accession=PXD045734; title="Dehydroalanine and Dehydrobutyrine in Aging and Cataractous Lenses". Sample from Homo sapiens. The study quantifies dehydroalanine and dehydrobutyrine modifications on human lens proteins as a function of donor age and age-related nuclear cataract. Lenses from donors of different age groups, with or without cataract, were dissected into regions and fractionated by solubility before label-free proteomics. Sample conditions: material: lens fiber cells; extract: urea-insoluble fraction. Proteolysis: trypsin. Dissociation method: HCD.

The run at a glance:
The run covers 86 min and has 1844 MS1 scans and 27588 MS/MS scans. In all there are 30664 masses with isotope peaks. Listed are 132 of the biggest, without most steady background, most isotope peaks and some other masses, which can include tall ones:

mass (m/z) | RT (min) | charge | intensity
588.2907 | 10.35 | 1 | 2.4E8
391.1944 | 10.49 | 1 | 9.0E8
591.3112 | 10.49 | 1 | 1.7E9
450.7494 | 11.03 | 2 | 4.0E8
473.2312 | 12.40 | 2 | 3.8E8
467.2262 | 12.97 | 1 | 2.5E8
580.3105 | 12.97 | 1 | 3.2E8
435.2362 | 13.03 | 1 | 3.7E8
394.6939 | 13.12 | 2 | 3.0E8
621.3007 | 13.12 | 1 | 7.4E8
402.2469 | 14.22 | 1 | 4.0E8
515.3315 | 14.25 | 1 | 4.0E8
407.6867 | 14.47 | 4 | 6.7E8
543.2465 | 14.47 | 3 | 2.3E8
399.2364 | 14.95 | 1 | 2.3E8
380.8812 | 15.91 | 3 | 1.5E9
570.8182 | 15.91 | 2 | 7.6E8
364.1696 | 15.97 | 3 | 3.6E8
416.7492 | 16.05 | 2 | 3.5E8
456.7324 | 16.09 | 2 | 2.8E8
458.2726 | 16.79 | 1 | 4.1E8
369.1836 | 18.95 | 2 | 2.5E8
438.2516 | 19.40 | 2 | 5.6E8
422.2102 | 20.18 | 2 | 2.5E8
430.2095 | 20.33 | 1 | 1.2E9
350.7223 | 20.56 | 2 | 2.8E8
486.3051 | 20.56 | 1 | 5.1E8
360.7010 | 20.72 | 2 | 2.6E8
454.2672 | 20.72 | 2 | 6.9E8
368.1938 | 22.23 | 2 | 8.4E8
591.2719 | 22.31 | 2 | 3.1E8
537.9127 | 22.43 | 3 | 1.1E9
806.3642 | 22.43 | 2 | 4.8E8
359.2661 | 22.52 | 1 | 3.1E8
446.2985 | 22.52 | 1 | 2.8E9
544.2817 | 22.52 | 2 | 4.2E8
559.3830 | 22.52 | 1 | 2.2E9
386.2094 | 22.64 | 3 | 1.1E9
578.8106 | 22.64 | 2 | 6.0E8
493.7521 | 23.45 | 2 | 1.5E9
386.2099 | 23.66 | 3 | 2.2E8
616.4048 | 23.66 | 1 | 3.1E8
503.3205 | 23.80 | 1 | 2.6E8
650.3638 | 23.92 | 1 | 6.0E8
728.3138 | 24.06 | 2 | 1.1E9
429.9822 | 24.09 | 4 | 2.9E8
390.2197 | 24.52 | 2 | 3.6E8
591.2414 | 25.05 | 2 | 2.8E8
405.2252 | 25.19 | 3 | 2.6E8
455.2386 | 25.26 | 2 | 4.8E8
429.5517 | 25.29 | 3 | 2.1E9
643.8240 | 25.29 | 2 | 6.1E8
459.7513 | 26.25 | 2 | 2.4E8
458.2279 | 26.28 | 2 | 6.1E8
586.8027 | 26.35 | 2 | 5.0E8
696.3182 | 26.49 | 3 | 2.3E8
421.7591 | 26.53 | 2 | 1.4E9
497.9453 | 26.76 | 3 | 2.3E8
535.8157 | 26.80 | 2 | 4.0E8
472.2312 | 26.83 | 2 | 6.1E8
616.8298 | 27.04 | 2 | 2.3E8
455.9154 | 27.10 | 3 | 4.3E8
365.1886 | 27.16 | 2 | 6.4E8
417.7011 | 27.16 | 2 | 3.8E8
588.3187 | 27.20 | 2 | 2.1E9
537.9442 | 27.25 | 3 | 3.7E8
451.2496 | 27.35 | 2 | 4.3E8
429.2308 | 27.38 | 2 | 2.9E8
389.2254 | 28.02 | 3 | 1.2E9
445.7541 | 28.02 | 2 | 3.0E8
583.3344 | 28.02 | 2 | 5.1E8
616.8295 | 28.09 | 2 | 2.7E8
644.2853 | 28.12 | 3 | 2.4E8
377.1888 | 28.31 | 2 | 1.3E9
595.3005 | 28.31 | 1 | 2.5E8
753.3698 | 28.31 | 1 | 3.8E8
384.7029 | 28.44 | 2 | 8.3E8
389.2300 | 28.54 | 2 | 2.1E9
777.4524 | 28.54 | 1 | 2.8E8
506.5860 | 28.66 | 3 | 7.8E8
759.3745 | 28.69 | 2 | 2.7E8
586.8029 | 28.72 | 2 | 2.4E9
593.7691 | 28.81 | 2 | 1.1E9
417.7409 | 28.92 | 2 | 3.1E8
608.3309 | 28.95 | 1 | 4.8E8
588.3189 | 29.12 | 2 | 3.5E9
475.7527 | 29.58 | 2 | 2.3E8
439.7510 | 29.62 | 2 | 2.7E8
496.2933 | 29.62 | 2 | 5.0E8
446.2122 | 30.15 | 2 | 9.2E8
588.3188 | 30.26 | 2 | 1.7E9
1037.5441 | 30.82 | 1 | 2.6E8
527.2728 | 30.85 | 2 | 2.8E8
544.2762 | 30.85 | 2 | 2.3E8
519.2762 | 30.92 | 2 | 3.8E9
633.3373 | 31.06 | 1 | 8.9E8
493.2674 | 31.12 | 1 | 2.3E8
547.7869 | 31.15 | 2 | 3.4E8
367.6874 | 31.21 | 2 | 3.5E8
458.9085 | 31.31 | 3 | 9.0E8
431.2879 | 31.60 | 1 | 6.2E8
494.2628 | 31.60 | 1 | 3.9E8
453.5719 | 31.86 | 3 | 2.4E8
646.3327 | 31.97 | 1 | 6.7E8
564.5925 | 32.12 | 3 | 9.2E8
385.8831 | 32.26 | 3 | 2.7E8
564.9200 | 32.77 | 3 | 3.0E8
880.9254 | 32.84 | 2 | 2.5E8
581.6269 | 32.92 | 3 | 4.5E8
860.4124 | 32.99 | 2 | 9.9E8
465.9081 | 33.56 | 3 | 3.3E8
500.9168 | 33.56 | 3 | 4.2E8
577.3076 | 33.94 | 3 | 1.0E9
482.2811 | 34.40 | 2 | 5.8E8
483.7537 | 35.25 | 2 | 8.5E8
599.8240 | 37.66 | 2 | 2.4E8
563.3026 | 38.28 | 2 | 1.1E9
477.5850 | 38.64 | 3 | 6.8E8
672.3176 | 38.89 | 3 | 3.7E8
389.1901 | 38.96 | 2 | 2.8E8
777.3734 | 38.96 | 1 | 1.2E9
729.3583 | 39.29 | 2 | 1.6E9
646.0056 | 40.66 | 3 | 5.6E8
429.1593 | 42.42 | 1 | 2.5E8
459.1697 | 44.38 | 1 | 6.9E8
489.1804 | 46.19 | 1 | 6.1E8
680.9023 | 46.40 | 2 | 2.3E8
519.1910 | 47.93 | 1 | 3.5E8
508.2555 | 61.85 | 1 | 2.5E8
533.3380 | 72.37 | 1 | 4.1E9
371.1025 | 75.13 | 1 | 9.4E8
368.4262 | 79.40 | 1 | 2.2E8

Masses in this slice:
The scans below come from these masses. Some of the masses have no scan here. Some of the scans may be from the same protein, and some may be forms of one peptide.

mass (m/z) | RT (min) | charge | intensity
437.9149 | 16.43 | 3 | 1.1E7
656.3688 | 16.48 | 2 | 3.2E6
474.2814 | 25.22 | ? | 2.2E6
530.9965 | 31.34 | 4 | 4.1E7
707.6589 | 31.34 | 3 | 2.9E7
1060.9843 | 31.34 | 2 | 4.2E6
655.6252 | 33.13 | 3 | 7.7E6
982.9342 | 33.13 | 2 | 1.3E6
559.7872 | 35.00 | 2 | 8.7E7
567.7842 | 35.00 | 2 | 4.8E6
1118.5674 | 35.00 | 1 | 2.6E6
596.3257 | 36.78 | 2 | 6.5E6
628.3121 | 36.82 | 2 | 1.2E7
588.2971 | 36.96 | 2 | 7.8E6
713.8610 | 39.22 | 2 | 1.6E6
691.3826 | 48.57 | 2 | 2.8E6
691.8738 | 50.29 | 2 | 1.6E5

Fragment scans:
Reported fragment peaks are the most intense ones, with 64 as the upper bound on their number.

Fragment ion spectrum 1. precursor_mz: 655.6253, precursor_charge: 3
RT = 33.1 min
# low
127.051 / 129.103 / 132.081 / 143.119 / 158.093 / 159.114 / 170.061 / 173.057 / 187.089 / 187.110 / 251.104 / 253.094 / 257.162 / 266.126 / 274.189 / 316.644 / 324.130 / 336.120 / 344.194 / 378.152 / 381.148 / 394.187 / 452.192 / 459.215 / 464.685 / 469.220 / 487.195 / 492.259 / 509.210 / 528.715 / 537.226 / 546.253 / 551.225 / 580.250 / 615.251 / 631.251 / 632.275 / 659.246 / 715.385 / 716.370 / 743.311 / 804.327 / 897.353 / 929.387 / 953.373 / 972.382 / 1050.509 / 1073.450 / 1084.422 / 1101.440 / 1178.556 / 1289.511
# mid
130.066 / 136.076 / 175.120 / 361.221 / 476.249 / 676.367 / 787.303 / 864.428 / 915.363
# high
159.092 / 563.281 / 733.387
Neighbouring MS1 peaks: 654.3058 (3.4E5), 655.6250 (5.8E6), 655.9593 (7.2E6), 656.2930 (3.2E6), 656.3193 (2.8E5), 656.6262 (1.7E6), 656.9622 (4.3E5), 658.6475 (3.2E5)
Peaks accounted for: 175.120: y1 +R; 274.189: y2 +V; 361.221: y3 +S; 476.249: y4 +D; 563.281: y5 +S; 676.367: y6 +L; 733.387: y7 +G; 864.428: y8 +M; 1050.509: y9 +W; 173.057: b2 +GD; 336.120: b3 +Y; 659.246: b6 +ADH; 787.303: b7 +Q; 915.363: b8 +Q; 1101.440: b9 +W; 551.225: b9++; 1289.511: b11 +MG; 158.093: y1-NH3; 257.162: y2-NH3; 344.194: y3-NH3; 546.253: y5-NH3; 897.353: b8-H2O; 1084.422: b9-NH3; 631.251: a6; 1073.450: a9; 159.114: internal-SV-CO; 187.110: internal-SV; 253.094: internal-DH; 266.126: internal-HQ; 324.130: internal-ADH; 394.187: internal-HQQ; 452.192: internal-ADHQ; 487.195: internal-YADH; 509.210: internal-DHQQ; 136.076: imm(Y); 159.092: imm(W)
Peptide call: GDYADHQQWMGLSDSVR
Reliability: confident
Protein: Gamma-crystallin D (CRYGD, P07320)

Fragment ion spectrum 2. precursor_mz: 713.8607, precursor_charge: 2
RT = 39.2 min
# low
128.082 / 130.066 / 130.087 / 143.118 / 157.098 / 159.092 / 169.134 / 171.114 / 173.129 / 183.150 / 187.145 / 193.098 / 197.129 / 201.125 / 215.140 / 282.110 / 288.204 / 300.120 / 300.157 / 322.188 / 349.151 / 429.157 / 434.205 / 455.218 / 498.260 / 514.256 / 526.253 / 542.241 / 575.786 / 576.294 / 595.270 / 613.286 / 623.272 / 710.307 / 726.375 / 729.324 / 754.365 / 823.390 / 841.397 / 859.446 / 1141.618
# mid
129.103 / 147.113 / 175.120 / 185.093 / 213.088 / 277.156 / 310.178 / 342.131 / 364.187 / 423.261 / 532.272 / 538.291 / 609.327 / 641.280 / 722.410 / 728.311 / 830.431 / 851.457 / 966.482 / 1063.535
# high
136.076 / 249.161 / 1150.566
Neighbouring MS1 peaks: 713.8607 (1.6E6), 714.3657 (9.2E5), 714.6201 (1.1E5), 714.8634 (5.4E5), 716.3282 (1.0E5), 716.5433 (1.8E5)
Peaks accounted for: 147.113: y1 +K; 310.178: y2 +Y; 423.261: y3 +L; 538.291: y4 +D; 609.327: y5 +A; 722.410: y6 +L; 851.457: y7 +Q(+0.98); 966.482: y8 +D; 1063.535: y9 +P; 532.272: y9++; 1150.566: y10 +S; 575.786: y10++; 277.156: b2 +YI; 364.187: b3 +S; 129.103: y1-H2O; 130.087: y1-NH3; 249.161: a2; 157.098: internal-SP-CO; 173.129: internal-IS-CO; 185.093: internal-SP; 201.125: internal-IS; 213.088: internal-PD; 282.110: internal-SPD-H2O; 300.120: internal-SPD; 300.157: internal-LAD; 342.131: internal-PDQ(+0.98); 455.218: internal-PDQ(+0.98)L; 526.253: internal-PDQ(+0.98)LA; 641.280: internal-PDQ(+0.98)LAD; 136.076: imm(Y)
Peptide call: YISPDQ(+0.98)LADLYK
Reliability: confident
Protein: Alpha-enolase (ENO1, P06733)

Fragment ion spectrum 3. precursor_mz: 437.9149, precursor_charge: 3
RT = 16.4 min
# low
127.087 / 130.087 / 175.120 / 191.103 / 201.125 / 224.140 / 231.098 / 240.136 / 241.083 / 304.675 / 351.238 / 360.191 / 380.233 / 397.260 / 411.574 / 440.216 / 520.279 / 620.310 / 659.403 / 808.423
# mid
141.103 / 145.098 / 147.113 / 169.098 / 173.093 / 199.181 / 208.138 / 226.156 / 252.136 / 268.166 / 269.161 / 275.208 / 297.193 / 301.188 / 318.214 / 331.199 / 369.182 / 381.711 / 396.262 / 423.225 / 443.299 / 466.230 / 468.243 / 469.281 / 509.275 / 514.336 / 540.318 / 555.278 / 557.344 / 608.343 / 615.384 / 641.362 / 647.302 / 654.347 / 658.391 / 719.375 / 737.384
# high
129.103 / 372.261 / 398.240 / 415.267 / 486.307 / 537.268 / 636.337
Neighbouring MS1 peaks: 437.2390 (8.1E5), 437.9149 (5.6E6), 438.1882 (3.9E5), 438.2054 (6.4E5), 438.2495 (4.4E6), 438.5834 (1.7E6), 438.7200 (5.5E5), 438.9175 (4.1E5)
Peaks accounted for: 147.113: y1 +K; 318.214: y2 +K(+43.01); 415.267: y3 +P; 208.138: y3++; 486.307: y4 +A; 557.344: y5 +A; 658.391: y6 +T; 555.278: b5; 654.347: b6 +V; 129.103: y1-H2O; 130.087: y1-NH3; 301.188: y2-NH3; 397.260: y3-H2O; 398.240: y3-NH3; 469.281: y4-NH3; 540.318: y5-NH3; 641.362: y6-NH3; 241.083: b2-H2O; 369.182: b3-H2O; 466.230: b4-H2O; 537.268: b5-H2O; 636.337: b6-H2O; 737.384: b7-H2O; 808.423: b8-H2O; 231.098: a2; 141.103: internal-PA-CO; 145.098: internal-TA-CO; 169.098: internal-PA; 173.093: internal-TA; 201.125: internal-VT; 226.156: internal-KP; 240.136: internal-AAP; 268.166: internal-PAV; 269.161: internal-PK(+43.01); 297.193: internal-KPA; 396.262: internal-KPAV
Peptide call: EEKPAVTAAPK(+43.01)K
Reliability: fairly confident
Protein: Alpha-crystallin B chain (CRYAB, P02511)

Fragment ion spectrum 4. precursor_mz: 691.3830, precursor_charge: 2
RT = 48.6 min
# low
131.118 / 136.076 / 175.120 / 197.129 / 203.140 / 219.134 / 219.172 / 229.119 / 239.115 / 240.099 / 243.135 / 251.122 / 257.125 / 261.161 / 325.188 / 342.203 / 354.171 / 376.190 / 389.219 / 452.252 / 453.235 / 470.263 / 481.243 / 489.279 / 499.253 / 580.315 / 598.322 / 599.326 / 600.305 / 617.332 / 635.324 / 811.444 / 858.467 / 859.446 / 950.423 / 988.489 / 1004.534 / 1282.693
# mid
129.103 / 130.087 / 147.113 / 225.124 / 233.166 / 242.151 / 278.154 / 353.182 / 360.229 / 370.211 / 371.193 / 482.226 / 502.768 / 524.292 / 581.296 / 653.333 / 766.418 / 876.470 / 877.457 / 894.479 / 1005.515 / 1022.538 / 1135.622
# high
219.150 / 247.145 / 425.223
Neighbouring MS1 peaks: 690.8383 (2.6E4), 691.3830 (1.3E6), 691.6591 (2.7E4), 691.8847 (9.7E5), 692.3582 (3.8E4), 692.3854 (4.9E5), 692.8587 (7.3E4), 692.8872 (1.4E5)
Peaks accounted for: 147.113: y1 +K; 278.154: y2 +M; 425.223: y3 +F; 524.292: y4 +V; 653.333: y5 +E; 766.418: y6 +L; 894.479: y7 +Q; 1022.538: y8 +Q; 1135.622: y9 +L; 1282.693: y10 +F; 247.145: b2 +VF; 360.229: b3 +L; 858.467: b7; 129.103: y1-H2O; 130.087: y1-NH3; 635.324: y5-H2O; 876.470: y7-H2O; 877.457: y7-NH3; 1004.534: y8-H2O; 1005.515: y8-NH3; 502.768: y8-H2O++; 599.326: b5-NH3; 219.150: a2; 225.124: internal-LE-H2O; 229.119: internal-EV; 233.166: internal-FL-CO; 242.151: internal-LQ; 243.135: internal-LE; 257.125: internal-QQ; 261.161: internal-FL; 342.203: internal-LEV; 353.182: internal-QLE-H2O; 370.211: internal-LQQ; 371.193: internal-QLE; 376.190: internal-EVF; 389.219: internal-FLQ; 470.263: internal-QLEV; 499.253: internal-QQLE
Peptide call: VFLQQLEVFMK
Reliability: confident
Protein: Betaine--homocysteine S-methyltransferase 1 (BHMT, Q93088)

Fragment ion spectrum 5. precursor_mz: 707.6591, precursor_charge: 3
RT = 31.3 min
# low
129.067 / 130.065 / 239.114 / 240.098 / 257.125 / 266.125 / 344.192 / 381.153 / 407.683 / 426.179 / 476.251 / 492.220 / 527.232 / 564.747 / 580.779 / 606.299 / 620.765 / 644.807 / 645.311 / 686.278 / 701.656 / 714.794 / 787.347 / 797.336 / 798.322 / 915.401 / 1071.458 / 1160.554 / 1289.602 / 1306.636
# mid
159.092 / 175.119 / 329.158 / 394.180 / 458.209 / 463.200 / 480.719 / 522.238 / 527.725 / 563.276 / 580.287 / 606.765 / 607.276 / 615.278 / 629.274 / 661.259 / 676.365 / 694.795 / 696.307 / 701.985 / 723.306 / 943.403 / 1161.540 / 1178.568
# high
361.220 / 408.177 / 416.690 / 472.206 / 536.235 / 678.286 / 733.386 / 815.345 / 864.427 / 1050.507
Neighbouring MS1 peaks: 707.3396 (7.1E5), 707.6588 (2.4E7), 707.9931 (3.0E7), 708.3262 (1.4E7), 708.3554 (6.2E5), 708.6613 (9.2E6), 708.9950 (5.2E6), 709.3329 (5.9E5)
Against scan 1, the neutral mass is about 156.10 Da heavier. Shared peaks include that scan's y1, y3, y4, y5, y6, y7, y8 and y9. Shifted by that mass: that scan's b2 to 329.158 (b3 here), b3 to 492.220 (b4 here), b6 to 815.345 (b7 here), b7 to 943.403 (b8 here), b8 to 1071.458 (b9 here).
Peaks accounted for: 175.119: y1 +R; 361.220: y3 +SV; 476.251: y4 +D; 563.276: y5 +S; 676.365: y6 +L; 733.386: y7 +G; 864.427: y8 +M; 1050.507: y9 +W; 1178.568: y10 +Q; 1306.636: y11 +Q; 329.158: b3 +RGD; 492.220: b4 +Y; 678.286: b6 +AD; 815.345: b7 +H; 408.177: b7++; 943.403: b8 +Q; 472.206: b8++; 1071.458: b9 +Q; 536.235: b9++; 629.274: b10++ +W; 694.795: b11++ +M; 723.306: b12++ +G; 344.192: y3-NH3; 1160.554: y10-H2O; 1161.540: y10-NH3; 580.779: y10-H2O++; 1289.602: y11-NH3; 644.807: y11-H2O++; 661.259: b6-NH3; 797.336: b7-H2O; 798.322: b7-NH3; 463.200: b8-H2O++; 527.232: b9-H2O++; 527.725: b9-NH3++; 620.765: b10-NH3++; 686.278: b11-NH3++; 714.794: b12-NH3++; 787.347: a7; 701.656: p-H2O+++; 701.985: p-NH3+++; 257.125: internal-QQ; 266.125: internal-HQ; 381.153: internal-DHQ; 159.092: imm(W); 645.311: y11-H2O++ isotope
Peptide call: RGDYADHQQWMGLSDSVR
Reliability: confident
Protein: Gamma-crystallin D (CRYGD, P07320)

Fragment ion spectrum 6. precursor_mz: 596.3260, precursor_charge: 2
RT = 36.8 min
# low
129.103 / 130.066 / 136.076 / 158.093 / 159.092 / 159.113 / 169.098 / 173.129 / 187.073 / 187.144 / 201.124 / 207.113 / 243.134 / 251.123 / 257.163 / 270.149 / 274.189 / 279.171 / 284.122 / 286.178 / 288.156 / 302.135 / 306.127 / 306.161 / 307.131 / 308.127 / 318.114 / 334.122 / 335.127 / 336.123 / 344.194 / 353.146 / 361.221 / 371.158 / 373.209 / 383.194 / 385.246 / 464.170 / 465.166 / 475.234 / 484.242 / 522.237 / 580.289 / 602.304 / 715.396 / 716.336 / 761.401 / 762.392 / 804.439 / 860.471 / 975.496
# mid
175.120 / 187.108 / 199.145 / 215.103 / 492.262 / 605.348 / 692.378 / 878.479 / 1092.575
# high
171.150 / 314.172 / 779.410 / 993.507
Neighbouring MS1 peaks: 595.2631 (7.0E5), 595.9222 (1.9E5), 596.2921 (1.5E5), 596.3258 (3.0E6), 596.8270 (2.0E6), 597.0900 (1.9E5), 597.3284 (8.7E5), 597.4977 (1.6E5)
Peaks accounted for: 175.120: y1 +R; 274.189: y2 +V; 361.221: y3 +S; 492.262: y4 +M; 605.348: y5 +I; 692.378: y6 +S; 779.410: y7 +S; 878.479: y8 +V; 993.507: y9 +N(+0.98); 1092.575: y10 +V; 199.145: b2 +VV; 314.172: b3 +N(+0.98); 158.093: y1-NH3; 257.163: y2-NH3; 344.194: y3-NH3; 475.234: y4-NH3; 761.401: y7-H2O; 860.471: y8-H2O; 975.496: y9-H2O; 171.150: a2; 286.178: a3; 159.113: internal-VS-CO; 169.098: internal-VS-H2O; 173.129: internal-SI-CO; 187.108: internal-VS; 201.124: internal-SI; 215.103: internal-VN(+0.98); 288.156: internal-SSI; 302.135: internal-N(+0.98)VS
Peptide call: VVN(+0.98)VSSIMSVR
Reliability: confident
Protein: Carbonyl reductase [NADPH] 1 (CBR1, P16152)

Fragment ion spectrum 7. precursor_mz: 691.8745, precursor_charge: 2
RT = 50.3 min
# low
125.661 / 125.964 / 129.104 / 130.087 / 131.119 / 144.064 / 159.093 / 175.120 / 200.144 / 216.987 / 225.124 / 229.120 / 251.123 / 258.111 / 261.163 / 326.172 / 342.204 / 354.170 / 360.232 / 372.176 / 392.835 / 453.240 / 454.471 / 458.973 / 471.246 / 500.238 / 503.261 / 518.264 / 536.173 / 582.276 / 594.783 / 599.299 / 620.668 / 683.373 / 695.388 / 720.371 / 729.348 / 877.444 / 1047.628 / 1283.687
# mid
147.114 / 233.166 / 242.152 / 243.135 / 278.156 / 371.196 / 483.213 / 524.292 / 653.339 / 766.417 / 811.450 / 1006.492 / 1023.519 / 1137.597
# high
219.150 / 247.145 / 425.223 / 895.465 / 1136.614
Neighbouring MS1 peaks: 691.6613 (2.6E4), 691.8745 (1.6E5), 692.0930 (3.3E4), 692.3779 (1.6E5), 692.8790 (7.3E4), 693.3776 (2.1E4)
Against scan 4, the neutral mass is about 0.98 Da heavier. The peaks in common include scan 4's b2, b3, y1, y2, y3, y4, y5 and y6. Moved by the same mass: scan 4's y7 to 895.465, y8 to 1023.519, y9 to 1136.614, y10 to 1283.687.
Peaks accounted for: 147.114: y1 +K; 278.156: y2 +M; 425.223: y3 +F; 524.292: y4 +V; 653.339: y5 +E; 766.417: y6 +L; 895.465: y7 +Q(+0.98); 1023.519: y8 +Q; 1136.614: y9 +L; 1283.687: y10 +F; 247.145: b2 +VF; 360.232: b3 +L; 129.104: y1-H2O; 130.087: y1-NH3; 877.444: y7-H2O; 1006.492: y8-NH3; 503.261: y8-H2O++; 219.150: a2; 683.373: p-NH3++; 229.120: internal-EV; 233.166: internal-FL-CO; 242.152: internal-LQ; 243.135: internal-Q(+0.98)L; 258.111: internal-QQ(+0.98); 261.163: internal-FL; 342.204: internal-LEV; 354.170: internal-Q(+0.98)LE-H2O; 371.196: internal-LQQ(+0.98); 372.176: internal-Q(+0.98)LE; 471.246: internal-Q(+0.98)LEV; 500.238: internal-QQ(+0.98)LE; 518.264: internal-FLQQ(+0.98)
Peptide call: VFLQQ(+0.98)LEVFMK
Reliability: confident
Protein: Betaine--homocysteine S-methyltransferase 1 (BHMT, Q93088)

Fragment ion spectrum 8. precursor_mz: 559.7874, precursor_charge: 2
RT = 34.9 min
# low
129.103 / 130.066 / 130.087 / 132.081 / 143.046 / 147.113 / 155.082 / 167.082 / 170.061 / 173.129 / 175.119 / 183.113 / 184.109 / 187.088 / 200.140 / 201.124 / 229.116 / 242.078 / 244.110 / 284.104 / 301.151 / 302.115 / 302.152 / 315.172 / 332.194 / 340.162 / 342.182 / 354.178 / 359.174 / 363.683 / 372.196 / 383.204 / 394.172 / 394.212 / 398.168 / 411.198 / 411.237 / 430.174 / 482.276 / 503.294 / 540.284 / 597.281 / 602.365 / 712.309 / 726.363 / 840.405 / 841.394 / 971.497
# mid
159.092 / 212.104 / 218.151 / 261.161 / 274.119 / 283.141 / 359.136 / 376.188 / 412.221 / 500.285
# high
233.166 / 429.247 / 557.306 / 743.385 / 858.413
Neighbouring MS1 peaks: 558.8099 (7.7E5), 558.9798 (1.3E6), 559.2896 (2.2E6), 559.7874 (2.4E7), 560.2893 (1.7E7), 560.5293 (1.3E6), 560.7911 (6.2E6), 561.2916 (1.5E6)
Peaks accounted for: 147.113: y1 +K; 218.151: y2 +A; 332.194: y3 +N; 429.247: y4 +P; 500.285: y5 +A; 557.306: y6 +G; 743.385: y7 +W; 372.196: y7++; 858.413: y8 +D; 971.497: y9 +L; 261.161: b2 +FL; 376.188: b3 +D; 129.103: y1-H2O; 130.087: y1-NH3; 200.140: y2-H2O; 201.124: y2-NH3; 411.237: y4-H2O; 412.221: y4-NH3; 540.284: y6-NH3; 726.363: y7-NH3; 363.683: y7-NH3++; 840.405: y8-H2O; 841.394: y8-NH3; 233.166: a2; 184.109: internal-PN-CO; 212.104: internal-PN; 244.110: internal-WG; 274.119: internal-DW-CO; 283.141: internal-APN; 302.115: internal-DW; 340.162: internal-GAPN; 354.178: internal-APNA; 359.136: internal-DWG; 430.174: internal-DWGA; 159.092: imm(W)
Peptide call: FLDWGAPNAK
Reliability: confident
Protein: Gamma-crystallin B (CRYGB, P07316)

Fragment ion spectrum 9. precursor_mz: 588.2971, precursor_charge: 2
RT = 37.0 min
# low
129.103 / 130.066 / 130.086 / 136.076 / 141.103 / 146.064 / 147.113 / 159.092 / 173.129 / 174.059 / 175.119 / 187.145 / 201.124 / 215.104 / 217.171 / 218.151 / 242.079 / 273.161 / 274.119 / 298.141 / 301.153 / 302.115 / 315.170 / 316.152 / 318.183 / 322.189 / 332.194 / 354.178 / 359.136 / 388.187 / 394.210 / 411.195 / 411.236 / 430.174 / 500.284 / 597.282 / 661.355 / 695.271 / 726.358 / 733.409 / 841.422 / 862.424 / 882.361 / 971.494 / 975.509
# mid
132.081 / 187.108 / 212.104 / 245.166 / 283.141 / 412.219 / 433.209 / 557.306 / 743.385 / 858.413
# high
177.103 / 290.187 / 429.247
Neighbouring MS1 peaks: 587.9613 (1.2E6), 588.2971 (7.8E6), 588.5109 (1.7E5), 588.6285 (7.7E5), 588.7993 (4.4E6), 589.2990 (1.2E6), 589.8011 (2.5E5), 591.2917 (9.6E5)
Compared with scan 8, this peptide measures about 57.02 Da heavier. The peaks in common include that scan's y2, y3, y4, y5, y6, y7, y8 and y9. Moved by the same mass: scan 8's b2 to 318.183, b3 to 433.209.
Peaks accounted for: 147.113: y1 +K; 218.151: y2 +A; 332.194: y3 +N; 429.247: y4 +P; 500.284: y5 +A; 557.306: y6 +G; 743.385: y7 +W; 858.413: y8 +D; 971.494: y9 +L; 318.183: b2 +(+57.02)-FL; 433.209: b3 +D; 129.103: y1-H2O; 130.086: y1-NH3; 201.124: y2-NH3; 315.170: y3-NH3; 411.236: y4-H2O; 412.219: y4-NH3; 726.358: y7-NH3; 177.103: a1; 290.187: a2; 212.104: internal-PN; 274.119: internal-DW-CO; 283.141: internal-APN; 302.115: internal-DW; 354.178: internal-APNA; 359.136: internal-DWG; 430.174: internal-DWGA; 159.092: imm(W)
Peptide call: (+57.02)-FLDWGAPNAK
Reliability: fairly confident
Protein: Gamma-crystallin B (CRYGB, P07316)

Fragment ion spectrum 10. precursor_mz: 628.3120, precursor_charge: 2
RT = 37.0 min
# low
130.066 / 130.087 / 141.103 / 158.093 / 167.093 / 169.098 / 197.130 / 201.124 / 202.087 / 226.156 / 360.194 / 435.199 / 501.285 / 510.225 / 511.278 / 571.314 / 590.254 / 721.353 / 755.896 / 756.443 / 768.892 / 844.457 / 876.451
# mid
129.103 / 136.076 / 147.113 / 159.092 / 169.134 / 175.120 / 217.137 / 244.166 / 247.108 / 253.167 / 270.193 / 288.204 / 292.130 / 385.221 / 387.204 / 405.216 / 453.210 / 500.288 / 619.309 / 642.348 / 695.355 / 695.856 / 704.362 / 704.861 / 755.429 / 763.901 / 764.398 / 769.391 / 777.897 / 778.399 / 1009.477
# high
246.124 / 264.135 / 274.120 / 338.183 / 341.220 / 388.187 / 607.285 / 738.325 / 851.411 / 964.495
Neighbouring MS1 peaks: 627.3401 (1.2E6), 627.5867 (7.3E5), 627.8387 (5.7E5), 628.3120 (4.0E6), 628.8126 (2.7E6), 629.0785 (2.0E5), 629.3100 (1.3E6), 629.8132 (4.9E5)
Peaks accounted for: 175.120: y1 +R; 338.183: y2 +Y; 453.210: y3 +D; 607.285: y5 +PG; 738.325: y6 +M; 851.411: y7 +L; 964.495: y8 +L; 292.130: b2 +QY; 405.216: b3 +L; 158.093: y1-NH3; 435.199: y3-H2O; 590.254: y5-NH3; 274.120: b2-H2O; 387.204: b3-H2O; 388.187: b3-NH3; 500.288: b4-H2O; 264.135: a2; 619.309: p-H2O++; 136.076: imm(Y)
Peptide call: QYLLMPGDYR
Reliability: confident
Protein: Gamma-crystallin D (CRYGD, P07320)

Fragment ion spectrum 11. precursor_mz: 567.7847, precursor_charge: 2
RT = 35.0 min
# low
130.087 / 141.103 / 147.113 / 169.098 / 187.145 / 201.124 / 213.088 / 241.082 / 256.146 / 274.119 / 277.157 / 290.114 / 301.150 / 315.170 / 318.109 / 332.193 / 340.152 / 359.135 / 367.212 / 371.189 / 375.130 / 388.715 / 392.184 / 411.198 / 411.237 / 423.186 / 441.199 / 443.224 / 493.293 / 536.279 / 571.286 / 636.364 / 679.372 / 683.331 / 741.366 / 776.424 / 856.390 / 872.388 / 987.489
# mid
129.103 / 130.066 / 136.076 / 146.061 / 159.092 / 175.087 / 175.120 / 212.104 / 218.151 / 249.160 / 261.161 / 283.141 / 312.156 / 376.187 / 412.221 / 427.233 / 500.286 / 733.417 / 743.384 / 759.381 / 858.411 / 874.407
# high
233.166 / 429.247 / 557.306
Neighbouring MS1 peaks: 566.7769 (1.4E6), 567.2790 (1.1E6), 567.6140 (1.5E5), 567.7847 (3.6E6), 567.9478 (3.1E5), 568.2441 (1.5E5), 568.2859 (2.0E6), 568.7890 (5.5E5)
Compared with scan 8, this peptide measures about 15.99 Da heavier. Recurring here: scan 8's b2, b3, y1, y2, y3, y4, y5 and y6. Shifted by that mass: scan 8's y7 to 759.381, y8 to 874.407, y9 to 987.489.
Peaks accounted for: 147.113: y1 +K; 218.151: y2 +A; 332.193: y3 +N; 429.247: y4 +P; 500.286: y5 +A; 557.306: y6 +G; 759.381: y7 +W(+15.99); 874.407: y8 +D; 987.489: y9 +L; 261.161: b2 +FL; 376.187: b3 +D; 129.103: y1-H2O; 130.087: y1-NH3; 201.124: y2-NH3; 315.170: y3-NH3; 411.237: y4-H2O; 412.221: y4-NH3; 856.390: y8-H2O; 233.166: a2; 141.103: internal-AP-CO; 169.098: internal-AP; 212.104: internal-PN; 283.141: internal-APN; 290.114: internal-DW(+15.99)-CO; 318.109: internal-DW(+15.99); 375.130: internal-DW(+15.99)G; 159.092: imm(W)
Peptide call: FLDW(+15.99)GAPNAK
Reliability: leaning
Protein: Gamma-crystallin B (CRYGB, P07316), if the peptide is right

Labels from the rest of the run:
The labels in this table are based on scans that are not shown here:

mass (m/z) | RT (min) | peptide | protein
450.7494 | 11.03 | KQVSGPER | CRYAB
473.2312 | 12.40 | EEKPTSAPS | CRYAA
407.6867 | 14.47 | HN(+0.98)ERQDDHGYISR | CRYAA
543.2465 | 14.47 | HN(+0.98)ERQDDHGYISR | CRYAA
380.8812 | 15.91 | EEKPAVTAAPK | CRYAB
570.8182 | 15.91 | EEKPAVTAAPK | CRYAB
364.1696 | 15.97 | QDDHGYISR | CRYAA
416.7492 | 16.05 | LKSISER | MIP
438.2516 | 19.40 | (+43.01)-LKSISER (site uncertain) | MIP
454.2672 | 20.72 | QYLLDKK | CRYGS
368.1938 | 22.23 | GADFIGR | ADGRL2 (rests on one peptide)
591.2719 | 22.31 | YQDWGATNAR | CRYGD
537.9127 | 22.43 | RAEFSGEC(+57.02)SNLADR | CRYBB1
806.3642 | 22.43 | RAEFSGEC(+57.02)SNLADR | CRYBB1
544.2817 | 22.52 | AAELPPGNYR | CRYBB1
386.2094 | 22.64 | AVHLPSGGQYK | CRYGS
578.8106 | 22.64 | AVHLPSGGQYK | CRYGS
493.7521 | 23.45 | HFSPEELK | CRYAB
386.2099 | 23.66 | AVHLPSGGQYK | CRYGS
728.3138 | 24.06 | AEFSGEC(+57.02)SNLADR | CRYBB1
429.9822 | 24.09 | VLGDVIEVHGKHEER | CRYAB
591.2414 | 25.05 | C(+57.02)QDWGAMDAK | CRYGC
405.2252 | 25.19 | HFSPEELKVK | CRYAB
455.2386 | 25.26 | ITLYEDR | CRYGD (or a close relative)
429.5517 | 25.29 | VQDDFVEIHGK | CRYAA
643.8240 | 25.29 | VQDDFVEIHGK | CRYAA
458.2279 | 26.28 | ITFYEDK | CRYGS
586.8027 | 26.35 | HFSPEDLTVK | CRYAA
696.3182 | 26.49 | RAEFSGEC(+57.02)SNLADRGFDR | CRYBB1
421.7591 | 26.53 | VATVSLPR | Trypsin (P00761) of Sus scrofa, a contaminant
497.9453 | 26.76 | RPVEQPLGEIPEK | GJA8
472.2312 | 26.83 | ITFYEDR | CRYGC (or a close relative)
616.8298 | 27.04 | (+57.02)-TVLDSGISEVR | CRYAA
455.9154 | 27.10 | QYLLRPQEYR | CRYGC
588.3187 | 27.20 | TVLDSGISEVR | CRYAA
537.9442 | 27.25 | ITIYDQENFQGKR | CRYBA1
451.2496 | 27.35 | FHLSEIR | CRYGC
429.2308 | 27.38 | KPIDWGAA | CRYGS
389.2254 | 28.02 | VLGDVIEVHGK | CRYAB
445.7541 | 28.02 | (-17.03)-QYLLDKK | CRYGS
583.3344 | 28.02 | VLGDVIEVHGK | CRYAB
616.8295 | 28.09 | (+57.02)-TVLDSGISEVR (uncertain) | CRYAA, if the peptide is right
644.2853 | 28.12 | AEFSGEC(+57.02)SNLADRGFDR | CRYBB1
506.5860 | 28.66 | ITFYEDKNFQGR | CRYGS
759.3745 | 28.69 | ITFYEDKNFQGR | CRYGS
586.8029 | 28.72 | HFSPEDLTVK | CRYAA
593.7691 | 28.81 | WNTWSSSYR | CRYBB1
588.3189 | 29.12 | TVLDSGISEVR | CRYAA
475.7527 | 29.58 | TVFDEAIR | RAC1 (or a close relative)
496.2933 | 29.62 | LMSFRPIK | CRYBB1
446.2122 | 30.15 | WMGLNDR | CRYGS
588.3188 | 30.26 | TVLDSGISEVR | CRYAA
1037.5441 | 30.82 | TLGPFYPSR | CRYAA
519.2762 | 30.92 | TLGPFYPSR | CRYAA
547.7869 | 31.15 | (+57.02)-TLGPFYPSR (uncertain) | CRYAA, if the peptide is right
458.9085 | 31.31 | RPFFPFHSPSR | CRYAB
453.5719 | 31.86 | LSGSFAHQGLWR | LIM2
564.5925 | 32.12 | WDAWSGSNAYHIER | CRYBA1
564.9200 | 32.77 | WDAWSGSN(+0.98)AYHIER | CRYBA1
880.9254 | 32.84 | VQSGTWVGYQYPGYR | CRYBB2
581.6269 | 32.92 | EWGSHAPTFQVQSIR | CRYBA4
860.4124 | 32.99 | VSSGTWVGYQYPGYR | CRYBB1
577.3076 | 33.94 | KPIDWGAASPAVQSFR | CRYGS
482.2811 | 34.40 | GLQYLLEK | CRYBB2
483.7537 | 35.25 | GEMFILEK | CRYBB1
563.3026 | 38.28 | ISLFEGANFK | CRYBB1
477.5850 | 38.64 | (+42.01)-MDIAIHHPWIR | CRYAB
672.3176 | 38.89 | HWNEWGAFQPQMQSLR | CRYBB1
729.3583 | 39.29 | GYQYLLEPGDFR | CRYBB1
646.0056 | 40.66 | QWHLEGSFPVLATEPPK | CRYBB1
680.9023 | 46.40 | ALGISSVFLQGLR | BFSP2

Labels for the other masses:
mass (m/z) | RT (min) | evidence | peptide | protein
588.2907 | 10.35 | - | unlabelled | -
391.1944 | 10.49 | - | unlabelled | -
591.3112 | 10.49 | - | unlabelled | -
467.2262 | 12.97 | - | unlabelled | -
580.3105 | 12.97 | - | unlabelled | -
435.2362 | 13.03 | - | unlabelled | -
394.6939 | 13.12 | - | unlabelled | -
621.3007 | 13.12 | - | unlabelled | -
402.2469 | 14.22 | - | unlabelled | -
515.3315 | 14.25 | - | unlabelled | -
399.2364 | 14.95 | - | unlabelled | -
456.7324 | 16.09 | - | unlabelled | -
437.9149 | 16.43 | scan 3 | EEKPAVTAAPK(+43.01)K | CRYAB
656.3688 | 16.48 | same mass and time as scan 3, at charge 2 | EEKPAVTAAPK(+43.01)K | CRYAB
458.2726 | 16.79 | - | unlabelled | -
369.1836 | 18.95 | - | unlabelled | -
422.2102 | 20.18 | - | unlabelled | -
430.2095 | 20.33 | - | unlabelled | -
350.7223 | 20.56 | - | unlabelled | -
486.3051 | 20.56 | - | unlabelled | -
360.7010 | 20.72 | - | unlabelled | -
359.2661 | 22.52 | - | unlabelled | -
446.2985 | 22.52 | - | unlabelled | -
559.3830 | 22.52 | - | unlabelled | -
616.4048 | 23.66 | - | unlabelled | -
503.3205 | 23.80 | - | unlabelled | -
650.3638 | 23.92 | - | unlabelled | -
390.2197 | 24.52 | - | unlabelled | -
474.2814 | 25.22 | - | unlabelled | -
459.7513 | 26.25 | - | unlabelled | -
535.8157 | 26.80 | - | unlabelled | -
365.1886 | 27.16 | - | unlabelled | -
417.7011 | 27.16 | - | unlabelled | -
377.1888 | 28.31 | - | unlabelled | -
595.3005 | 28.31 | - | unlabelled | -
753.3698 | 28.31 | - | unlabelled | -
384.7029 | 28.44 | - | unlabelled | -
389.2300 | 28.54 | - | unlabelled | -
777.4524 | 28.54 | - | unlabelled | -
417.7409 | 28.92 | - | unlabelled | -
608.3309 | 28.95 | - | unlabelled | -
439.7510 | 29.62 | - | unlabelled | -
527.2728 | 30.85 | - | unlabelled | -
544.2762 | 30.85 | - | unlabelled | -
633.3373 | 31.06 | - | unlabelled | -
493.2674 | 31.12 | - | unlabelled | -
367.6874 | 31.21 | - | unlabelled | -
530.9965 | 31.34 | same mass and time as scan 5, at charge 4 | RGDYADHQQWMGLSDSVR | CRYGD
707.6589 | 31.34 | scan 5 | RGDYADHQQWMGLSDSVR | CRYGD
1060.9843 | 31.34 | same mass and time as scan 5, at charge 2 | RGDYADHQQWMGLSDSVR | CRYGD
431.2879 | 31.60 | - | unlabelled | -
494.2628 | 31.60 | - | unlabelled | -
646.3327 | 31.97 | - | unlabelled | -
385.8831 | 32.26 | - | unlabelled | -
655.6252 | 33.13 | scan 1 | GDYADHQQWMGLSDSVR | CRYGD
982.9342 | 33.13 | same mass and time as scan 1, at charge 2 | GDYADHQQWMGLSDSVR | CRYGD
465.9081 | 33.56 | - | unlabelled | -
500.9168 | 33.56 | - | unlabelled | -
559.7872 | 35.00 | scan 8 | FLDWGAPNAK | CRYGB
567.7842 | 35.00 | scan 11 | FLDW(+15.99)GAPNAK (uncertain) | CRYGB, if the peptide is right
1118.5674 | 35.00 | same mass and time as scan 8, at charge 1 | FLDWGAPNAK | CRYGB
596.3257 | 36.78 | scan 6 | VVN(+0.98)VSSIMSVR | CBR1
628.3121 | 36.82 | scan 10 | QYLLMPGDYR | CRYGD
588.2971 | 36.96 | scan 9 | (+57.02)-FLDWGAPNAK | CRYGB
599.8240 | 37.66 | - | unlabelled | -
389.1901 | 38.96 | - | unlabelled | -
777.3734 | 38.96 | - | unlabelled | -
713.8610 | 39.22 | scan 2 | YISPDQ(+0.98)LADLYK | ENO1
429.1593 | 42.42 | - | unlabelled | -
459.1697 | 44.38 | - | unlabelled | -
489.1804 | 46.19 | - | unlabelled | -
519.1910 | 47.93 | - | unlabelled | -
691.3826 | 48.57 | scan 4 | VFLQQLEVFMK | BHMT
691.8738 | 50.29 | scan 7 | VFLQQ(+0.98)LEVFMK | BHMT
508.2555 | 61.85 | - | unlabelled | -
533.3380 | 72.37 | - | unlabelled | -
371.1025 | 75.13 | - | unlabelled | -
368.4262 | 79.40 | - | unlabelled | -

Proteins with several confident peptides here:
- Scans 1, 5 and 10: 3 peptides of Gamma-crystallin D (CRYGD, P07320). These scans cover residues 60-77 and 143-152 of its 174 residues.